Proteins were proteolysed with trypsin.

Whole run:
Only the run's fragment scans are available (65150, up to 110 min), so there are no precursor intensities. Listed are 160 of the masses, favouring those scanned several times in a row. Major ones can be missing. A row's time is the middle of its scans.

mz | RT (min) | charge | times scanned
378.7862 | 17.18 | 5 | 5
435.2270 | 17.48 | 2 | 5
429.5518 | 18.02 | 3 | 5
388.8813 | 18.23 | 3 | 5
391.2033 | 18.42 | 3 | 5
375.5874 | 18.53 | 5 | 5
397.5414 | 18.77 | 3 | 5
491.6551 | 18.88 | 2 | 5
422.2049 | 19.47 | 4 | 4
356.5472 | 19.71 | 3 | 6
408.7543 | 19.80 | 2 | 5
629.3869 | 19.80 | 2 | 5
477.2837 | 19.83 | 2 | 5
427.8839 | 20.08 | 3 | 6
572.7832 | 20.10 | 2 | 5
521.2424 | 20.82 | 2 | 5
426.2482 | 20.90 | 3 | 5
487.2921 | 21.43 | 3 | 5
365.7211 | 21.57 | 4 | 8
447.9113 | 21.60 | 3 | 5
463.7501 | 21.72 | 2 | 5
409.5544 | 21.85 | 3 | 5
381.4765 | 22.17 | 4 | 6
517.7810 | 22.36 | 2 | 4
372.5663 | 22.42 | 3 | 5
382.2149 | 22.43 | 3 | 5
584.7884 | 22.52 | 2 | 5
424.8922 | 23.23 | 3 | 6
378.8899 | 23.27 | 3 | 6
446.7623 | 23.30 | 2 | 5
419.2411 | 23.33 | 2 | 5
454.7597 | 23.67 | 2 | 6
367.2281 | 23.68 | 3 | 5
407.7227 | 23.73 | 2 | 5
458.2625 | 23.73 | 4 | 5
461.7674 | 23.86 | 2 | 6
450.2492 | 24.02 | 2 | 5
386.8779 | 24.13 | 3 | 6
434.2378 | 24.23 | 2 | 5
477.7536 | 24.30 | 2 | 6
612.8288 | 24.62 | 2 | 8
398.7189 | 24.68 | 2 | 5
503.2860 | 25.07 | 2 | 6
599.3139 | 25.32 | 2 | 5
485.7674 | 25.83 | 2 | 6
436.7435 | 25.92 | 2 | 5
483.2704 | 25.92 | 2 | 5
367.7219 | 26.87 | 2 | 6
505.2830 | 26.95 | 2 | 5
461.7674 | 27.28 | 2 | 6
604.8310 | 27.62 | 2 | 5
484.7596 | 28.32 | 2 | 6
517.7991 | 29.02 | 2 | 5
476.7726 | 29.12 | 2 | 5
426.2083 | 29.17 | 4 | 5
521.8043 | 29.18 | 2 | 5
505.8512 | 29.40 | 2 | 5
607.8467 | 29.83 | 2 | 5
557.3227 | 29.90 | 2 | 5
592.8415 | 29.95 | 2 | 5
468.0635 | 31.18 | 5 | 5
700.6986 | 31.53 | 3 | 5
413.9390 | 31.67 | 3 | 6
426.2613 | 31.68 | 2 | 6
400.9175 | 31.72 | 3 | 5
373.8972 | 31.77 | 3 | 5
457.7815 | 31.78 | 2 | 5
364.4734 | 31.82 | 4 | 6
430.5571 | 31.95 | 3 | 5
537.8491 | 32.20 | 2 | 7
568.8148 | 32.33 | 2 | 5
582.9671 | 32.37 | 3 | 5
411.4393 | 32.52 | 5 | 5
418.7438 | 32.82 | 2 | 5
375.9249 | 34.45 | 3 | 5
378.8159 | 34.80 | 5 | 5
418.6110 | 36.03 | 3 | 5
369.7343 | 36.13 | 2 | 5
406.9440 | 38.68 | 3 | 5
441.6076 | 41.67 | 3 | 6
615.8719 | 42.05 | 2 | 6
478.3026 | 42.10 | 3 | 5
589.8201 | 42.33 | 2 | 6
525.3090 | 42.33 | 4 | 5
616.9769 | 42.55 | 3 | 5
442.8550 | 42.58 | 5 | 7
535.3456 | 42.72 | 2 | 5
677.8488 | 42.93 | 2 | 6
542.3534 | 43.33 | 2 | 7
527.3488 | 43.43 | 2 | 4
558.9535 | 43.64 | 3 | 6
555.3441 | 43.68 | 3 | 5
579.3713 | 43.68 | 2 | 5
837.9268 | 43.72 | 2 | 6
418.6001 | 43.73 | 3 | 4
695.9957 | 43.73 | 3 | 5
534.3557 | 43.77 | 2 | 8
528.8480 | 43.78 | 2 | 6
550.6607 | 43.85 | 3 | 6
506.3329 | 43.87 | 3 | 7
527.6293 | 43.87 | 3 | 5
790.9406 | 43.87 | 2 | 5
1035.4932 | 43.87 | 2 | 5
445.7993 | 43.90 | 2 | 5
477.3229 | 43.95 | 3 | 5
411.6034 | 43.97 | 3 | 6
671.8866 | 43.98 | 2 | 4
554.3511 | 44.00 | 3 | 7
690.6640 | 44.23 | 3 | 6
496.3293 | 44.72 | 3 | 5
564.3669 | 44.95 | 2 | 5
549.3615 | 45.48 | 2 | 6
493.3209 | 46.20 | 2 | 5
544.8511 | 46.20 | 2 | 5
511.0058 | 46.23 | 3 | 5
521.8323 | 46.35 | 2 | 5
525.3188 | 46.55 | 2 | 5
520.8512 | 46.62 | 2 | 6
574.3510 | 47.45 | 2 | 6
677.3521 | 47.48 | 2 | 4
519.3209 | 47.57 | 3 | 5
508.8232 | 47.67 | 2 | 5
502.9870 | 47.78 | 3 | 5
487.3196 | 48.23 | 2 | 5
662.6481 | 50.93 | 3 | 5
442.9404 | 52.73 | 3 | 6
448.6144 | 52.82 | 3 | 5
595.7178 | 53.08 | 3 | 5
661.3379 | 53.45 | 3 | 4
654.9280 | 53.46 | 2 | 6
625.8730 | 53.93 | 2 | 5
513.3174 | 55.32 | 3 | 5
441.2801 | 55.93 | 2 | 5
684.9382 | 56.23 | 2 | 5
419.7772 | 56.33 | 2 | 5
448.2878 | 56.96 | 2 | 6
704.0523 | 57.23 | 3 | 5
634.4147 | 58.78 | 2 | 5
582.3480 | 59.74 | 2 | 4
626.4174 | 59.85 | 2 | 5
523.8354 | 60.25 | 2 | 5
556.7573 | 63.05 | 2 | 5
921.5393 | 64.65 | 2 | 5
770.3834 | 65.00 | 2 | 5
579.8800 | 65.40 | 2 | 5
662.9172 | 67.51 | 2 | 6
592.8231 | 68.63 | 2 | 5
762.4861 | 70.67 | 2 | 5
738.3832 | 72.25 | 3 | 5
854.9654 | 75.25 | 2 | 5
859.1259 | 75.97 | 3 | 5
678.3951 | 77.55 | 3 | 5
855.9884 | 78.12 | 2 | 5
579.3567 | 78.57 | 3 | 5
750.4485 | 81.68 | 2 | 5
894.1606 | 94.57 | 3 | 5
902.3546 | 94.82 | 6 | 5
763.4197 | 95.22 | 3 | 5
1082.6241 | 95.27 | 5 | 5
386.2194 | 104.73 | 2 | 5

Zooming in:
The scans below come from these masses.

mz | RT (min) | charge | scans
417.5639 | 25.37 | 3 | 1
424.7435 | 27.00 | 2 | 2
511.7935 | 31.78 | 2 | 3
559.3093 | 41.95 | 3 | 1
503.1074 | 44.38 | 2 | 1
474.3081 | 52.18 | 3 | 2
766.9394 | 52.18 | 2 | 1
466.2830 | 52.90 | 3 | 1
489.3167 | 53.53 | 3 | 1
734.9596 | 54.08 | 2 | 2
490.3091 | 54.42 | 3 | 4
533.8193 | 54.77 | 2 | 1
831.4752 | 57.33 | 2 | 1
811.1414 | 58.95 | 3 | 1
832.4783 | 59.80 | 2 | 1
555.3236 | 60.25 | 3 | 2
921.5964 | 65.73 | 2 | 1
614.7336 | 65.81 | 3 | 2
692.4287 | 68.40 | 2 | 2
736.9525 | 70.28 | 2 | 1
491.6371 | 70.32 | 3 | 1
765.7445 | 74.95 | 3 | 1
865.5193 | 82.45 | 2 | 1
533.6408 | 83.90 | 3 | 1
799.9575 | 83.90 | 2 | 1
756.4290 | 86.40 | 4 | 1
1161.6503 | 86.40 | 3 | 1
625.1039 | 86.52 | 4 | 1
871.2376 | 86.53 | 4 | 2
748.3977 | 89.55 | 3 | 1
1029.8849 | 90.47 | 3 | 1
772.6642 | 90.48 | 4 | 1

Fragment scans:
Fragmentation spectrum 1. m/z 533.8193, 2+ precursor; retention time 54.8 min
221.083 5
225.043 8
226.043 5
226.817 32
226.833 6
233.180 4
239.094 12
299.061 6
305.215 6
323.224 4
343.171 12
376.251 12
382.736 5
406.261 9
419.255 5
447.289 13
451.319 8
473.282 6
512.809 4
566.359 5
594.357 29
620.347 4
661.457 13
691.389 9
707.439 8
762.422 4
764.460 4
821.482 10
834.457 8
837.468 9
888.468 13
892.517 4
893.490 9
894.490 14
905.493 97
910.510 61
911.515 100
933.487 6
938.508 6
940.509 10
Top hit: [TMTpro]-AAFLGGAR
Certainty: almost certain, 99%
Next best: none
Labelled peaks: 305.215 (cleaved tag), 343.171 (y4-NH3), 376.251 (b1), 447.289 (b2), 473.282 (y5), 566.359 (a3), 594.357 (b3), 620.347 (y6), 691.389 (y7), 707.439 (b4), 764.460 (b5), 821.482 (b6), 892.517 (b7)

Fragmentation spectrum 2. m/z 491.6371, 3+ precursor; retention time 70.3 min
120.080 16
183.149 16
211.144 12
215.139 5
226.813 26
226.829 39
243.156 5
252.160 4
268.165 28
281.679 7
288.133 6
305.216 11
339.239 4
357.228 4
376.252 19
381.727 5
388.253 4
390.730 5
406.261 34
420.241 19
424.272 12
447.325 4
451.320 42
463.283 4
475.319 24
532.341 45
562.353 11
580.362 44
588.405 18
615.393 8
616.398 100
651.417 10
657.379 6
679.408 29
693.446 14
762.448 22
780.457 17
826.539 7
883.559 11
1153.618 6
Top hit: [TMTpro]-AVGFTLEK[TMTpro]
Certainty: almost certain, 99%
Next best: none
Labelled peaks: 120.080 (imm. F), 215.139 (int(TL)), 281.679 (y2-H2O++), 305.216 (cleaved tag), 376.252 (b1), 447.325 (a2), 451.320 (y1), 475.319 (b2), 532.341 (b3), 562.353 (y2-H2O), 580.362 (y2), 651.417 (a4), 679.408 (b4), 693.446 (y3), 762.448 (b5-H2O), 780.457 (b5)

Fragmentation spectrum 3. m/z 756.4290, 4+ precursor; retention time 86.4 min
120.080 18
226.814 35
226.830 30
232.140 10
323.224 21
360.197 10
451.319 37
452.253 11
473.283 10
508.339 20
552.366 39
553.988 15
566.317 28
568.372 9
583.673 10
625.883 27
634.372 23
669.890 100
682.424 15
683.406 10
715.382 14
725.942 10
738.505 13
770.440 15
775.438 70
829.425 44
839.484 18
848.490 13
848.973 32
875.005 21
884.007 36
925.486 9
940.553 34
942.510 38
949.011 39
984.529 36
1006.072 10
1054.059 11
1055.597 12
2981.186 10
Top hit: [TMTpro]-AIDK[TMTpro]VDLSGTSALMLESMTK[TMTpro]
Certainty: almost certain, 99%
Next best: none
Labelled peaks: 451.319 (y1), 552.366 (y2), 568.372 (b5++), 625.883 (b6++), 682.424 (b7++), 683.406 (y3), 725.942 (b8++), 770.440 (y4), 839.484 (b11-H2O++), 848.490 (b11++), 875.005 (b12-H2O++), 884.007 (b12++), 940.553 (b13++), 1006.072 (b14++)

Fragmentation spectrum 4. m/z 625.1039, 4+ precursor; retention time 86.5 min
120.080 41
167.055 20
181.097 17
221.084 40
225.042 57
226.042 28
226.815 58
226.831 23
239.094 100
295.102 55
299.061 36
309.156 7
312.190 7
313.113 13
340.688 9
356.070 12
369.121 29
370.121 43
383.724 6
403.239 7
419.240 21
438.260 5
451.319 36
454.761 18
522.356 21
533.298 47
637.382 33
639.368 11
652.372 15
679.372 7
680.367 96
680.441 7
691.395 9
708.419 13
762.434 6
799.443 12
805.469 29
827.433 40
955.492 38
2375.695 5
Top hit: [TMTpro]-GGNFFQPTILVDVPAN[Deamidated]AK[TMTpro]
Certainty: almost certain, 99%
Next best: none
Labelled peaks: 120.080 (imm. F), 312.190 (int(PTI)), 403.239 (y5++), 451.319 (y1), 522.356 (y2), 533.298 (b3), 637.382 (y3), 639.368 (int(PTILVD)), 652.372 (a4), 680.367 (b4), 691.395 (y4-NH3), 708.419 (y4), 799.443 (a5), 805.469 (y5), 827.433 (b5), 955.492 (b6)

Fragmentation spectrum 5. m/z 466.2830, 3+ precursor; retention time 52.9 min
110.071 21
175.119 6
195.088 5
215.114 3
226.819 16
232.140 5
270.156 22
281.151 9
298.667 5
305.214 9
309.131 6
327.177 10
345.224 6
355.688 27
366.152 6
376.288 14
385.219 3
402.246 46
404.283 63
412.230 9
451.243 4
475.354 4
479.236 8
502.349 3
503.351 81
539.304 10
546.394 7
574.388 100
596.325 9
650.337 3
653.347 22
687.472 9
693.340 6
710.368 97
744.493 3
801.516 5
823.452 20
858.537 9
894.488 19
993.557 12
Top hit: [TMTpro]-VVALGGGHGLGR
Certainty: almost certain, 99%
Next best: none
Labelled peaks: 110.071 (imm. H), 175.119 (y1), 195.088 (int(GH)), 215.114 (y2-NH3), 232.140 (y2), 270.156 (y5++), 298.667 (y6++), 305.214 (cleaved tag), 309.131 (int(GGGH)), 327.177 (y7++), 345.224 (y3), 355.688 (y8++), 376.288 (a1), 385.219 (y4-NH3), 402.246 (y4), 404.283 (b1), 412.230 (y9++), 475.354 (a2), 503.351 (b2), 539.304 (y5), 546.394 (a3), 574.388 (b3), 596.325 (y6), 653.347 (y7), 687.472 (b4), 693.340 (y8-NH3), 710.368 (y8), 744.493 (b5), 801.516 (b6), 823.452 (y9), 858.537 (b7), 894.488 (y10), 993.557 (y11)

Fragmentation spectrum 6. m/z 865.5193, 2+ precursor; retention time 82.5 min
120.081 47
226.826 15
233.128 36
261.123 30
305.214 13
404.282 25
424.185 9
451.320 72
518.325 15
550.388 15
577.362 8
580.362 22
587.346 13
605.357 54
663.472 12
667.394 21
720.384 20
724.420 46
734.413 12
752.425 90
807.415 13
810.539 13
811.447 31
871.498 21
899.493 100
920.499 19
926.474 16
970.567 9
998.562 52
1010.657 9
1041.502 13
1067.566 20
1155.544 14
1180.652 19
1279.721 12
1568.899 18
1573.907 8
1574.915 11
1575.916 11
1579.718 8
Top hit: [TMTpro]-SNVDSLFLVK[TMTpro]
Certainty: almost certain, 99%
Next best: none
Labelled peaks: 120.081 (imm. F), 305.214 (cleaved tag), 451.320 (y1), 550.388 (y2), 577.362 (a3), 587.346 (b3-H2O), 605.357 (b3), 663.472 (y3), 720.384 (b4), 807.415 (b5), 810.539 (y4), 920.499 (b6), 1010.657 (y6), 1067.566 (b7), 1180.652 (b8), 1279.721 (b9)

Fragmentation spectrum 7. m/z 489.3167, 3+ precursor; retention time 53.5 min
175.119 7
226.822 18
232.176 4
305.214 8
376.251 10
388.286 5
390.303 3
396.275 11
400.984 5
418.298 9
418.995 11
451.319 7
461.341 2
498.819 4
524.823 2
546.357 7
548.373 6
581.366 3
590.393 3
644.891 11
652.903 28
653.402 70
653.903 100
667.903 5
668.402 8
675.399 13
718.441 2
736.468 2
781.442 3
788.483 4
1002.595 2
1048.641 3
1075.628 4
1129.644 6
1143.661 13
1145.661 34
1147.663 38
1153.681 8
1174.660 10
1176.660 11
Top hit: [TMTpro]-LQELAK[TMTpro]R
Certainty: about even, 45%
Next best: [TMTpro]-IQELAK[TMTpro]R (about even, 45%)
The sequence fits with Ile and with Leu.
Labelled peaks under the best match: 175.119 (y1), 305.214 (cleaved tag), 390.303 (a1), 396.275 (y4++), 418.298 (b1), 524.823 (y6++), 546.357 (b2), 590.393 (y2-NH3), 675.399 (b3), 788.483 (b4), 1048.641 (y6)

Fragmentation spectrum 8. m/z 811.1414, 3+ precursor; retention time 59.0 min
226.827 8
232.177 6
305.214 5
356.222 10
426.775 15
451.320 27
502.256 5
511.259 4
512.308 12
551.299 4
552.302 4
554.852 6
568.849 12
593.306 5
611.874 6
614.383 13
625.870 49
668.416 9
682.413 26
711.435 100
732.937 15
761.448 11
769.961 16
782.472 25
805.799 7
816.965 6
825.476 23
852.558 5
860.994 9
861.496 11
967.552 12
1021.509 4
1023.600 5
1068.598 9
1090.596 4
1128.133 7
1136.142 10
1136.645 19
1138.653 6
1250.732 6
Top hit: [TMTpro]-K[TMTpro]DGNLNLTGQAPYK[TMTpro]
Certainty: almost certain, 99%
Next best: none
Labelled peaks: 305.214 (cleaved tag), 356.222 (y3++), 426.775 (b2++), 451.320 (y1), 512.308 (b4++), 568.849 (b5++), 614.383 (y2), 625.870 (b6++), 682.413 (b7++), 711.435 (y3), 732.937 (b8++), 761.448 (b9++), 782.472 (y4), 816.965 (b10-NH3++), 825.476 (b10++), 860.994 (b11++), 861.496 (b11++ isotope), 967.552 (y6), 1023.600 (b4), 1068.598 (y7), 1250.732 (b6)

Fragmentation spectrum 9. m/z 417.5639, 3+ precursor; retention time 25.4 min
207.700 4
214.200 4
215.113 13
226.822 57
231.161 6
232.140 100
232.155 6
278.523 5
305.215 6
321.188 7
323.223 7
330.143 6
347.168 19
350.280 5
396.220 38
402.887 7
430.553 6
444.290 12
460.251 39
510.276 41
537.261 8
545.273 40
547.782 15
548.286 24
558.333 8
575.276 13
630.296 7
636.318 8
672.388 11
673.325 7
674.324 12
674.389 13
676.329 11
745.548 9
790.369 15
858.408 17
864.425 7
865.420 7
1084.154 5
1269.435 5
Top hit: [TMTpro]-RNTDLDGR
Certainty: almost certain, 99%
Next best: none
Labelled peaks: 215.113 (y2-NH3), 231.161 (b1++), 232.140 (y2), 305.215 (cleaved tag), 330.143 (y3-NH3), 347.168 (y3), 396.220 (b4++), 460.251 (y4), 510.276 (b6++), 558.333 (b2-NH3), 575.276 (y5), 676.329 (y6), 790.369 (y7)

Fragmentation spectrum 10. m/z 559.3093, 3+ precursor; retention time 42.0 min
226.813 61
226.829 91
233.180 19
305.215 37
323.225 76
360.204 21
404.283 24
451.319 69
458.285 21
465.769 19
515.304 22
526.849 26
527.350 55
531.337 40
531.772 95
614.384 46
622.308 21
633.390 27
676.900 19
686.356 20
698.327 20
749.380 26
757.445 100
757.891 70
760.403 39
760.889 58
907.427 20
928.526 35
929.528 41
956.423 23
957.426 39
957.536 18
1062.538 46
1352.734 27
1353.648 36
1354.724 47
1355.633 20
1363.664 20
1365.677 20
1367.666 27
Top hit: [TMTpro]-REEVEDYK[TMTpro]
Certainty: highly likely, 90%
Next best: none
Labelled peaks: 305.215 (cleaved tag), 360.204 (b3++), 451.319 (y1), 531.772 (b6++), 614.384 (y2), 1062.538 (b6)

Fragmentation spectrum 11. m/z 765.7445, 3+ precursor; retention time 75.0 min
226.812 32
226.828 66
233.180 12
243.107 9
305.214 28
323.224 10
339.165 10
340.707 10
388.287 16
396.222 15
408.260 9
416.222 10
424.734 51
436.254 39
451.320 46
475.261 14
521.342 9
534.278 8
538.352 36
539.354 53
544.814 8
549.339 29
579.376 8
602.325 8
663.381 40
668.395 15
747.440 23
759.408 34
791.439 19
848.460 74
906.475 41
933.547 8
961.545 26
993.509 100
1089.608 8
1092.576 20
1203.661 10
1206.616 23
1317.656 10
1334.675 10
Top hit: [TMTpro]-MLNQGLQNVSFGQVNSVR
Certainty: almost certain, 99%
Next best: none
Labelled peaks: 243.107 (int(NQ)), 305.214 (cleaved tag), 408.260 (a1), 436.254 (b1), 475.261 (y4), 521.342 (a2), 549.339 (b2), 663.381 (b3), 759.408 (y7), 791.439 (b4), 848.460 (b5), 906.475 (y8), 933.547 (a6), 961.545 (b6), 993.509 (y9), 1089.608 (b7), 1092.576 (y10), 1206.616 (y11), 1317.656 (y12-NH3), 1334.675 (y12)

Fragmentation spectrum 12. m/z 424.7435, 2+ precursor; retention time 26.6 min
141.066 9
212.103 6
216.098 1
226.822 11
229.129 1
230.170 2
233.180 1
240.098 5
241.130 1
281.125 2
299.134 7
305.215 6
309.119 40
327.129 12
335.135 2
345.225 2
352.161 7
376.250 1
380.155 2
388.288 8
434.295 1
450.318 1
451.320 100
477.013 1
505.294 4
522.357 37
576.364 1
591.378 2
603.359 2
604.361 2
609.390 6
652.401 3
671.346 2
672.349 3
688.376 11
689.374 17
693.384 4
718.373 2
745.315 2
Top hit: unknown

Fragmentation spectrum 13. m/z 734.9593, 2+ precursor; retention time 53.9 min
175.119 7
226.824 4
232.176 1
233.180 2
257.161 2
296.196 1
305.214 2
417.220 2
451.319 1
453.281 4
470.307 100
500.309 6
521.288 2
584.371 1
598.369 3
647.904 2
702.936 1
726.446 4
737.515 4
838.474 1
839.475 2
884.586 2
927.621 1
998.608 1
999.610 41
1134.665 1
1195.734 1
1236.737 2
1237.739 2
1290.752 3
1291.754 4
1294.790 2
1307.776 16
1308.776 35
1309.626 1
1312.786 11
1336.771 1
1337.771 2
Top hit: [TMTpro]-K[TMTpro]FDPVVR
Certainty: highly likely, 95%
Next best: none
Labelled peaks: 175.119 (y1), 257.161 (y2-NH3), 296.196 (int(PVV)), 305.214 (cleaved tag), 453.281 (y4-NH3), 470.307 (y4), 598.369 (b5++), 647.904 (b6++), 726.446 (prec-NH3++), 737.515 (b1), 884.586 (b2), 999.610 (b3), 1195.734 (b5), 1294.790 (b6)

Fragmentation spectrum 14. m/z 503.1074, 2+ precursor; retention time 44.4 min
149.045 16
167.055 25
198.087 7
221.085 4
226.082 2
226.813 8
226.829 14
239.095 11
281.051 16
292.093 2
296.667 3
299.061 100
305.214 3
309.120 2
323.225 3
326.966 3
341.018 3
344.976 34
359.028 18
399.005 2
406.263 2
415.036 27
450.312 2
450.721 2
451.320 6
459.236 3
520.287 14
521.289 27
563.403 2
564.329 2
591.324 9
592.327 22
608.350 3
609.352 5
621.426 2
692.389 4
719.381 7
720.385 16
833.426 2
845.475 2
Top hit: no confident match

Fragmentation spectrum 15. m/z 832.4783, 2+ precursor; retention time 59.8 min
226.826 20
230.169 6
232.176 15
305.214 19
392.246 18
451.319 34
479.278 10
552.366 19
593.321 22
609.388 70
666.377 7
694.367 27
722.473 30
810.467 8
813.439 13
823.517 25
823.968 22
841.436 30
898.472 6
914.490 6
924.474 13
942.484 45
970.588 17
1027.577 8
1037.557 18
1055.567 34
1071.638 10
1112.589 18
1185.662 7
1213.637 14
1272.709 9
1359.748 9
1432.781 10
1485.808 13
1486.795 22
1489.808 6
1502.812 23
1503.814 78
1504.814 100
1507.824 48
Top hit: [TMTpro]-SSNTFTLGTK[TMTpro]
Certainty: almost certain, 99%
Next best: none
Labelled peaks: 305.214 (cleaved tag), 392.246 (b1), 451.319 (y1), 479.278 (b2), 552.366 (y2), 593.321 (b3), 609.388 (y3), 666.377 (a4), 694.367 (b4), 722.473 (y4), 813.439 (a5), 823.517 (y5), 823.968 (prec-NH3++), 841.436 (b5), 914.490 (a6), 924.474 (b6-H2O), 942.484 (b6), 970.588 (y6), 1027.577 (a7), 1037.557 (b7-H2O), 1055.567 (b7), 1071.638 (y7), 1112.589 (b8), 1213.637 (b9), 1272.709 (y9)

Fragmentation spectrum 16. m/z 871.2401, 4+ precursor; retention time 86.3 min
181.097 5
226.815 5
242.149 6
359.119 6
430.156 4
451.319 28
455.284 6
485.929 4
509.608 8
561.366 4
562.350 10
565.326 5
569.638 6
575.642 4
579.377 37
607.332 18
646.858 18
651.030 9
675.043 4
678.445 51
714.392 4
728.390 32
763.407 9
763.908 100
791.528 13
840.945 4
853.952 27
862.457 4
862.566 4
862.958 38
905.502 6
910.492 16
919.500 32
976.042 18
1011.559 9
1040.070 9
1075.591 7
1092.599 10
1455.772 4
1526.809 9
Top hit: [TMTpro]-K[TMTpro]GNGYYYAPTLLAGALQDDAIVQK[TMTpro]
Certainty: highly likely, 90%
Next best: none
Labelled peaks: 242.149 (int(LAG)), 359.119 (int(QDD)), 430.156 (int(QDDA)), 451.319 (y1), 561.366 (y2-H2O), 562.350 (y2-NH3), 579.377 (y2), 678.445 (y3), 791.528 (y4), 853.952 (b10-NH3++), 862.566 (y5), 910.492 (b11-NH3++), 1075.591 (y7-NH3)

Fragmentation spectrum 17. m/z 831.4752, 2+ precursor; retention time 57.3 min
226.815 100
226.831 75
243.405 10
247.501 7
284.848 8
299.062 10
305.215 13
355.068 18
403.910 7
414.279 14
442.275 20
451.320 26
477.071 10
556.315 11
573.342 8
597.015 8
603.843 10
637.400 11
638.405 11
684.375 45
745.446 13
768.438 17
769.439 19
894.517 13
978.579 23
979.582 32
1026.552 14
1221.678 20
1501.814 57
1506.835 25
Top hit: [TMTpro]-HGGQPIMWK[TMTpro]
Certainty: almost certain, 99%
Next best: none
Labelled peaks: 305.215 (cleaved tag), 414.279 (a1), 442.275 (b1), 451.320 (y1), 556.315 (b3), 637.400 (y2), 684.375 (b4), 768.438 (y3), 894.517 (b6), 978.579 (y5)

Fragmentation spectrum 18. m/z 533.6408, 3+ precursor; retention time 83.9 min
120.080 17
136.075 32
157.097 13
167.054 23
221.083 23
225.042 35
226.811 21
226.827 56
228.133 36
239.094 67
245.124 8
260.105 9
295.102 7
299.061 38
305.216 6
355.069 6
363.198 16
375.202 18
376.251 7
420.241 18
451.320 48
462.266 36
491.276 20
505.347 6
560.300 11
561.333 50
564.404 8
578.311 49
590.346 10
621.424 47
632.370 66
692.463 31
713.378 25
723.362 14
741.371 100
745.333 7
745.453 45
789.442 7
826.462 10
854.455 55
Top hit: [TMTpro]-ADSYILAVVTSR
Certainty: almost certain, 99%
Next best: none
Labelled peaks: 136.075 (imm. Y), 245.124 (y2-NH3), 305.216 (cleaved tag), 363.198 (y3), 376.251 (b1), 462.266 (y4), 491.276 (b2), 560.300 (b3-H2O), 561.333 (y5), 578.311 (b3), 632.370 (y6), 713.378 (a4), 723.362 (b4-H2O), 741.371 (b4), 745.453 (y7), 826.462 (a5), 854.455 (b5)

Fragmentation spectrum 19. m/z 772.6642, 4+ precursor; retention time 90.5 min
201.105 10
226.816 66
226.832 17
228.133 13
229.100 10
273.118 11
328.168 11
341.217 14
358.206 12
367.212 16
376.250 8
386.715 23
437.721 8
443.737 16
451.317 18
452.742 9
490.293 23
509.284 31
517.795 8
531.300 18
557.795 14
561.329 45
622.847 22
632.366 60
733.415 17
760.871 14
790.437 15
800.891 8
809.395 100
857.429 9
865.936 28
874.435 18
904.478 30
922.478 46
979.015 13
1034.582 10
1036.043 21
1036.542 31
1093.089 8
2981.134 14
Top hit: [TMTpro]-ANAATGNLNILLPMVTSLDEVDEARR
Certainty: almost certain, 99%
Next best: none
Labelled peaks: 201.105 (int(PM-CO)), 228.133 (int(NL)), 229.100 (int(PM)), 273.118 (int(TGN)), 328.168 (int(PMV)), 341.217 (int(LNI)), 376.250 (b1), 437.721 (y7++), 490.293 (b2), 531.300 (y4), 561.329 (b3), 632.366 (b4), 733.415 (b5), 760.871 (y13++), 790.437 (b6), 809.395 (y14++), 857.429 (y15-NH3++), 865.936 (y15++), 874.435 (y7), 904.478 (b7), 922.478 (y16++), 979.015 (y17++), 1036.043 (y18++), 1036.542 (y18++ isotope)

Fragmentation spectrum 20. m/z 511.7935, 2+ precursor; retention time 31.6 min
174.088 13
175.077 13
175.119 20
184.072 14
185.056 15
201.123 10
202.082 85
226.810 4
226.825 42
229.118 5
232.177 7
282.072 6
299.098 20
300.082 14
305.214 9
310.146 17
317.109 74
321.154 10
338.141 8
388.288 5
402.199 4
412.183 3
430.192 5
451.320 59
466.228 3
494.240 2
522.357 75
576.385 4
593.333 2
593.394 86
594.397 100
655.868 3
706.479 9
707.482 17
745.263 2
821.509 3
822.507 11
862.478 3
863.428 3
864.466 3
Top hit: NSDIAAK[TMTpro]
Certainty: almost certain, 99%
Next best: none
Labelled peaks: 174.088 (a2), 184.072 (b2-H2O), 185.056 (b2-NH3), 201.123 (int(DI-CO)), 202.082 (b2), 229.118 (int(DI)), 299.098 (b3-H2O), 300.082 (b3-NH3), 305.214 (cleaved tag), 317.109 (b3), 402.199 (a4), 412.183 (b4-H2O), 430.192 (b4), 451.320 (y1), 522.357 (y2), 593.394 (y3), 706.479 (y4), 821.509 (y5)

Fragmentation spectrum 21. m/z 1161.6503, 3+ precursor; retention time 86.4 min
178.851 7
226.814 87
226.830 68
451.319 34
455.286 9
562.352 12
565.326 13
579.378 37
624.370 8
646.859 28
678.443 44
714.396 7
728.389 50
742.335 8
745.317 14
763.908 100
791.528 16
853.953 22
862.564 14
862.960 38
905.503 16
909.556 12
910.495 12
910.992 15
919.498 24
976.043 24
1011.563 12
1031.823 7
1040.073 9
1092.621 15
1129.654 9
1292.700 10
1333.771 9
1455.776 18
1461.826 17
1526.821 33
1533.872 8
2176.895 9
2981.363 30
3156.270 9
Compared with scan 16, the neutral mass is about 1.00 Da heavier. Recurring here: scan 16's y1, y2, y3, y4 and y5.
Top hit: [TMTpro]-K[TMTpro]GN[Deamidated]GYYYAPTLLAGALQDDAIVQK[TMTpro]
Certainty: almost certain, 98%
Next best: none
Labelled peaks: 451.319 (y1), 455.286 (b3++), 562.352 (y2-NH3), 565.326 (b5++), 579.378 (y2), 646.859 (b6++), 678.443 (y3), 728.389 (b7++), 763.908 (b8++), 791.528 (y4), 853.953 (b10-H2O++), 862.564 (y5), 862.960 (b10++), 909.556 (b3), 910.495 (b11-H2O++), 910.992 (b11-NH3++), 919.498 (b11++), 976.043 (b12++), 1011.563 (b13++), 1040.073 (b14++), 1092.621 (y7), 1129.654 (b5), 1292.700 (b6), 1333.771 (y9), 1455.776 (b7), 1461.826 (y11), 1526.821 (b8)

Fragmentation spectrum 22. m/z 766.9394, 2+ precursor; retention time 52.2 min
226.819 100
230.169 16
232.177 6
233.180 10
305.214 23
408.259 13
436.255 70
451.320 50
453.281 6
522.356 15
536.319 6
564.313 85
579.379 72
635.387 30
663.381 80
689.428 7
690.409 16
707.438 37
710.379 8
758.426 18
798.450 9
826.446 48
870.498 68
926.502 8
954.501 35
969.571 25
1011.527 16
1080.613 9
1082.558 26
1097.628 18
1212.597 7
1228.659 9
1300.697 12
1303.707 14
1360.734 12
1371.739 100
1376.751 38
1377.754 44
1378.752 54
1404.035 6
Top hit: [TMTpro]-MQVYQGAK[TMTpro]
Certainty: almost certain, 99%
Next best: none
Labelled peaks: 305.214 (cleaved tag), 408.259 (a1), 436.255 (b1), 451.320 (y1), 522.356 (y2), 536.319 (a2), 564.313 (b2), 579.379 (y3), 635.387 (a3), 663.381 (b3), 689.428 (y4-H2O), 690.409 (y4-NH3), 707.438 (y4), 758.426 (prec-NH3++), 798.450 (a4), 826.446 (b4), 870.498 (y5), 954.501 (b5), 969.571 (y6), 1011.527 (b6), 1080.613 (y7-NH3), 1082.558 (b7), 1097.628 (y7)

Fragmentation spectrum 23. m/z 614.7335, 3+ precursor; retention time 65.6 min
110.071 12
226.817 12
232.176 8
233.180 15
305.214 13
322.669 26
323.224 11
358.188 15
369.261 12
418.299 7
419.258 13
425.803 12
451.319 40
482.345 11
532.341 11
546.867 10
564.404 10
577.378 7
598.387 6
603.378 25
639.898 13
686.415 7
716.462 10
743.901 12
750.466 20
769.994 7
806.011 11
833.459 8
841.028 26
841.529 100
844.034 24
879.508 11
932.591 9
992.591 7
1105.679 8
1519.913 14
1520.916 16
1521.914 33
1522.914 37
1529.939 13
Top hit: [TMTpro]-K[TMTpro]LLEGELK[TMTpro]
Certainty: almost certain, 99%
Next best: none
Labelled peaks: 305.214 (cleaved tag), 369.261 (b1++), 425.803 (b2++), 451.319 (y1), 482.345 (b3++), 546.867 (b4++), 564.404 (y2), 639.898 (b6++), 750.466 (y4), 879.508 (y5), 992.591 (y6), 1105.679 (y7)

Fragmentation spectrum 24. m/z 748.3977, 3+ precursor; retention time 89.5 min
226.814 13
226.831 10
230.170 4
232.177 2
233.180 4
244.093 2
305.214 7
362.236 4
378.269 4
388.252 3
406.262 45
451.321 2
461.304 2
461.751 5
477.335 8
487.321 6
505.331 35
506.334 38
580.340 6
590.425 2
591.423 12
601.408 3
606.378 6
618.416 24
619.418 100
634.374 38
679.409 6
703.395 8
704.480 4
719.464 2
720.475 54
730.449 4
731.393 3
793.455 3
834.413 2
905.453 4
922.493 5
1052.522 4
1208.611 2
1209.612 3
Top hit: [TMTpro]-FGAVNELGVFAMTEQGLR
Certainty: highly likely, 90%
Next best: none
Labelled peaks: 305.214 (cleaved tag), 580.340 (b3), 679.409 (b4), 793.455 (b5), 834.413 (y7), 905.453 (y8), 922.493 (b6), 1052.522 (y9), 1208.611 (y11), 1209.612 (y11 isotope)

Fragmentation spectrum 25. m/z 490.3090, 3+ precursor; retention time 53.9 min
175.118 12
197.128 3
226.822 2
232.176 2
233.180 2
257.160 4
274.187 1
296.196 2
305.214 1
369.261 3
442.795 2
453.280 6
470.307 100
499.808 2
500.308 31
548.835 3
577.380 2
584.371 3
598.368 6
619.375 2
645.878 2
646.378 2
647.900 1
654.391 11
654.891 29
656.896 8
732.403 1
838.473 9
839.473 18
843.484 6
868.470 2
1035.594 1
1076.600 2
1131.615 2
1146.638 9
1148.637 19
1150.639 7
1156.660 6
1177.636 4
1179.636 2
The same neutral mass as scan 13, in a different charge state and at about the same time. Shared peaks include that scan's b5++, b6++, y1 and y4.
Top hit: [TMTpro]-K[TMTpro]FDPVVR
Certainty: almost certain, 99%
Next best: none
Labelled peaks: 175.118 (y1), 197.128 (int(PV)), 257.160 (y2-NH3), 274.187 (y2), 296.196 (int(PVV)), 305.214 (cleaved tag), 369.261 (b1++), 442.795 (b2++), 453.280 (y4-NH3), 470.307 (y4), 500.308 (b3++), 548.835 (b4++), 598.368 (b5++), 647.900 (b6++), 732.403 (y6)

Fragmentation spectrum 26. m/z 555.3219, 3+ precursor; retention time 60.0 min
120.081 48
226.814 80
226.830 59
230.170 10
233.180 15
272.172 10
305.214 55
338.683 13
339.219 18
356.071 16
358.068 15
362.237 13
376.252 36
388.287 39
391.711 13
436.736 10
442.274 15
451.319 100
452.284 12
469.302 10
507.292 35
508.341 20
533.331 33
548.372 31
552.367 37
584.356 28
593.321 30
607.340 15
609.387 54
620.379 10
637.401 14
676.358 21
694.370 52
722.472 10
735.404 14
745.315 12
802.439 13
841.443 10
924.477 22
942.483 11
Same neutral mass as scan 15, at another charge and at about the same time. The peaks in common include that scan's b3, b4, b5, b6, y1, y2, y3 and y4.
Top hit: [TMTpro]-SSNTFTLGTK[TMTpro]
Certainty: almost certain, 99%
Next best: none
Labelled peaks: 120.081 (imm. F), 305.214 (cleaved tag), 451.319 (y1), 552.367 (y2), 593.321 (b3), 609.387 (y3), 676.358 (b4-H2O), 694.370 (b4), 722.472 (y4), 841.443 (b5), 924.477 (b6-H2O), 942.483 (b6)

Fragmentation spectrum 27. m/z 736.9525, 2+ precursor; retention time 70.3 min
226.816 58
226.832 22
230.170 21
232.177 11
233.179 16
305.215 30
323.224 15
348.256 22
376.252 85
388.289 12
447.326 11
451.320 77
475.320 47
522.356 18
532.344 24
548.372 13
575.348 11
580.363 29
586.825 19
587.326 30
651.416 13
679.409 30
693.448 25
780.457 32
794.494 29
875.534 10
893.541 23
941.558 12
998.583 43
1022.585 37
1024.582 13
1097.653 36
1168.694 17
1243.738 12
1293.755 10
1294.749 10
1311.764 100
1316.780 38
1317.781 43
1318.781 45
The same neutral mass as scan 2, at another charge and at about the same time. The peaks in common include scan 2's b1, b2, b3, b4, b5, y1, y2 and y3.
Top hit: [TMTpro]-AVGFTLEK[TMTpro]
Certainty: almost certain, 99%
Next best: none
Labelled peaks: 305.215 (cleaved tag), 348.256 (a1), 376.252 (b1), 447.326 (a2), 451.320 (y1), 475.320 (b2), 532.344 (b3), 580.363 (y2), 651.416 (a4), 679.409 (b4), 693.448 (y3), 780.457 (b5), 794.494 (y4), 875.534 (b6-H2O), 893.541 (b6), 941.558 (y5), 998.583 (y6), 1022.585 (b7), 1097.653 (y7)

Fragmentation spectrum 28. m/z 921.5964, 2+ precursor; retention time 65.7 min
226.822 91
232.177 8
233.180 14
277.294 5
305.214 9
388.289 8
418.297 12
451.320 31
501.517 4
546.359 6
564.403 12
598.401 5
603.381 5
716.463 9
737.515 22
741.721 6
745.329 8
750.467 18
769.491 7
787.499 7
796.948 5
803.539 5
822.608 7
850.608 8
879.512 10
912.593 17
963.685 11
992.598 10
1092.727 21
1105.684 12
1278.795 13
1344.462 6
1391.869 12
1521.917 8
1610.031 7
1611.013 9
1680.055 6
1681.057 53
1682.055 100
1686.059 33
Same neutral mass as scan 23, at another charge and at about the same time. The peaks in common include that scan's y1, y2, y4, y5, y6 and y7.
Top hit: [TMTpro]-K[TMTpro]LLEGELK[TMTpro]
Certainty: almost certain, 99%
Next best: none
Labelled peaks: 305.214 (cleaved tag), 451.320 (y1), 564.403 (y2), 737.515 (b1), 750.467 (y4), 822.608 (a2), 850.608 (b2), 879.512 (y5), 912.593 (prec-H2O++), 963.685 (b3), 992.598 (y6), 1092.727 (b4), 1105.684 (y7), 1278.795 (b6), 1391.869 (b7)

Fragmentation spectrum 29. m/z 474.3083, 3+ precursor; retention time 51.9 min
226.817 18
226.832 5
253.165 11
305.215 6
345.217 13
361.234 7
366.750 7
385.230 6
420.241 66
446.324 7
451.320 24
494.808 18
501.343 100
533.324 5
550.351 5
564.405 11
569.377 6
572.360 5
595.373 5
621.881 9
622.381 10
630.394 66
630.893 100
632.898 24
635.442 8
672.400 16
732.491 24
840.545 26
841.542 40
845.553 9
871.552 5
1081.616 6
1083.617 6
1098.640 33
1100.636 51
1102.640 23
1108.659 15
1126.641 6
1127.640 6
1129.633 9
Top hit: [TMTpro]-DLRPALK[TMTpro]
Certainty: almost certain, 99%
Next best: none
Labelled peaks: 305.215 (cleaved tag), 345.217 (b3++), 366.750 (y4++), 385.230 (b4-NH3++), 420.241 (b1), 451.320 (y1), 501.343 (y6++), 533.324 (b2), 564.405 (y2), 635.442 (y3), 672.400 (b3-NH3), 732.491 (y4)

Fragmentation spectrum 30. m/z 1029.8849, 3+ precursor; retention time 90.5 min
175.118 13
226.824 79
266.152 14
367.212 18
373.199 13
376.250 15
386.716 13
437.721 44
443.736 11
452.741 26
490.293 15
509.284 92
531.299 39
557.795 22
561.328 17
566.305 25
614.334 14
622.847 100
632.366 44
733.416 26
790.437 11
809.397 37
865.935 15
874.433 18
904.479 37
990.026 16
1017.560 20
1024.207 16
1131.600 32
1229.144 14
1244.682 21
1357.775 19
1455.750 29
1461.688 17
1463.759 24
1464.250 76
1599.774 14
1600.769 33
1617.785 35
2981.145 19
Same neutral mass as scan 19, in a different charge state and at about the same time. The peaks in common include that scan's b5, b6, b7, y4, y7, y7++, y14++ and y15++.
Top hit: [TMTpro]-ANAATGNLNILLPMVTSLDEVDEARR
Certainty: almost certain, 99%
Next best: none
Labelled peaks: 175.118 (y1), 266.152 (y4++), 373.199 (y6++), 376.250 (b1), 437.721 (y7++), 490.293 (b2), 531.299 (y4), 561.328 (b3), 632.366 (b4), 733.416 (b5), 790.437 (b6), 809.397 (y14++), 865.935 (y15++), 874.433 (y7), 904.479 (b7), 1017.560 (b8), 1024.207 (prec-NH3+++), 1131.600 (b9), 1244.682 (b10), 1357.775 (b11), 1599.774 (y14-H2O), 1600.769 (y14-NH3), 1617.785 (y14)

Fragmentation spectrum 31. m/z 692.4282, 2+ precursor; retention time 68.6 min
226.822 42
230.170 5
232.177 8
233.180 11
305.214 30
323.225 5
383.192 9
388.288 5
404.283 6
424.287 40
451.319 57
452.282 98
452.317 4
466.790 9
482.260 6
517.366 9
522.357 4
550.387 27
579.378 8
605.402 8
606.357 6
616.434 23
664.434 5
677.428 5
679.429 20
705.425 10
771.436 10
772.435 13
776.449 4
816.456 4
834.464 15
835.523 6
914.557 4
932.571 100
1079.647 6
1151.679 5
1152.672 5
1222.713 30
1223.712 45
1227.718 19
Top hit: [TMTpro]-FPGVEVK[TMTpro]
Certainty: almost certain, 99%
Next best: none
Labelled peaks: 305.214 (cleaved tag), 383.192 (int(PGVE)), 424.287 (a1), 451.319 (y1), 452.282 (b1), 466.790 (y6++), 482.260 (int(PGVEV)), 550.387 (y2), 606.357 (b3), 677.428 (a4), 679.429 (y3), 705.425 (b4), 816.456 (b5-H2O), 834.464 (b5), 835.523 (y5), 914.557 (y6-H2O), 932.571 (y6)

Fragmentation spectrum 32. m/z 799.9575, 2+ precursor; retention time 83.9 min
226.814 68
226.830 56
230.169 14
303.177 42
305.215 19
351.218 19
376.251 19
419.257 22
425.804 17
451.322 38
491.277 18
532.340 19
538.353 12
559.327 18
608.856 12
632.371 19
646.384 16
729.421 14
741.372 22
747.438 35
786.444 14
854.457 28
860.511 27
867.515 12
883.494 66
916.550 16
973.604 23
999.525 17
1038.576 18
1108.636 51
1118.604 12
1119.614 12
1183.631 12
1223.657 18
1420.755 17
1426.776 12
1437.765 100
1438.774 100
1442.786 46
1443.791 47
Same neutral mass as scan 18, in a different charge state and at about the same time. Recurring here: that scan's b1, b2, b4, b5 and y6.
Top hit: [TMTpro]-ADSYILAVVTSR
Certainty: almost certain, 99%
Next best: none
Labelled peaks: 305.215 (cleaved tag), 376.251 (b1), 491.277 (b2), 632.371 (y6), 741.372 (b4), 854.457 (b5), 1038.576 (b7), 1108.636 (y10), 1223.657 (y11)

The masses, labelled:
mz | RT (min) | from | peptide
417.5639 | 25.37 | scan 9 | [TMTpro]-RNTDLDGR
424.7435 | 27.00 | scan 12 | unknown
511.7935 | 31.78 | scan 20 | NSDIAAK[TMTpro]
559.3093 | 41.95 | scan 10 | [TMTpro]-REEVEDYK[TMTpro]
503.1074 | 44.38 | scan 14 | unknown
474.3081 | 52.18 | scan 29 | [TMTpro]-DLRPALK[TMTpro]
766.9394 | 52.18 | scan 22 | [TMTpro]-MQVYQGAK[TMTpro]
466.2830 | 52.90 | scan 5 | [TMTpro]-VVALGGGHGLGR
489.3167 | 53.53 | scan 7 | [TMTpro]-LQELAK[TMTpro]R (I or L uncertain)
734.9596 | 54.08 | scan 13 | [TMTpro]-K[TMTpro]FDPVVR
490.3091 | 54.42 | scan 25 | [TMTpro]-K[TMTpro]FDPVVR
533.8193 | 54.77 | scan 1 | [TMTpro]-AAFLGGAR
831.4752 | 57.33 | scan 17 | [TMTpro]-HGGQPIMWK[TMTpro]
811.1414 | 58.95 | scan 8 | [TMTpro]-K[TMTpro]DGNLNLTGQAPYK[TMTpro]
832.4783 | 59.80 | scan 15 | [TMTpro]-SSNTFTLGTK[TMTpro]
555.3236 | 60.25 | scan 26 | [TMTpro]-SSNTFTLGTK[TMTpro]
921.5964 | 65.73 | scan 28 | [TMTpro]-K[TMTpro]LLEGELK[TMTpro]
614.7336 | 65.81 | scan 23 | [TMTpro]-K[TMTpro]LLEGELK[TMTpro]
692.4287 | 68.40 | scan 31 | [TMTpro]-FPGVEVK[TMTpro]
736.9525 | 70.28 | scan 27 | [TMTpro]-AVGFTLEK[TMTpro]
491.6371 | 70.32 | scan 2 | [TMTpro]-AVGFTLEK[TMTpro]
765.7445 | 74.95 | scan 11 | [TMTpro]-MLNQGLQNVSFGQVNSVR
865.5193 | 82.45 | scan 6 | [TMTpro]-SNVDSLFLVK[TMTpro]
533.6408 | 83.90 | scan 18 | [TMTpro]-ADSYILAVVTSR
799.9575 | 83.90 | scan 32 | [TMTpro]-ADSYILAVVTSR
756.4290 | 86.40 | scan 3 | [TMTpro]-AIDK[TMTpro]VDLSGTSALMLESMTK[TMTpro]
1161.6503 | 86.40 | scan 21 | [TMTpro]-K[TMTpro]GN[Deamidated]GYYYAPTLLAGALQDDAIVQK[TMTpro]
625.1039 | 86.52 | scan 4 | [TMTpro]-GGNFFQPTILVDVPAN[Deamidated]AK[TMTpro]
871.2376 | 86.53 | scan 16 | [TMTpro]-K[TMTpro]GNGYYYAPTLLAGALQDDAIVQK[TMTpro]
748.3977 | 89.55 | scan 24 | [TMTpro]-FGAVNELGVFAMTEQGLR
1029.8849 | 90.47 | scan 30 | [TMTpro]-ANAATGNLNILLPMVTSLDEVDEARR
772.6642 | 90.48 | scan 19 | [TMTpro]-ANAATGNLNILLPMVTSLDEVDEARR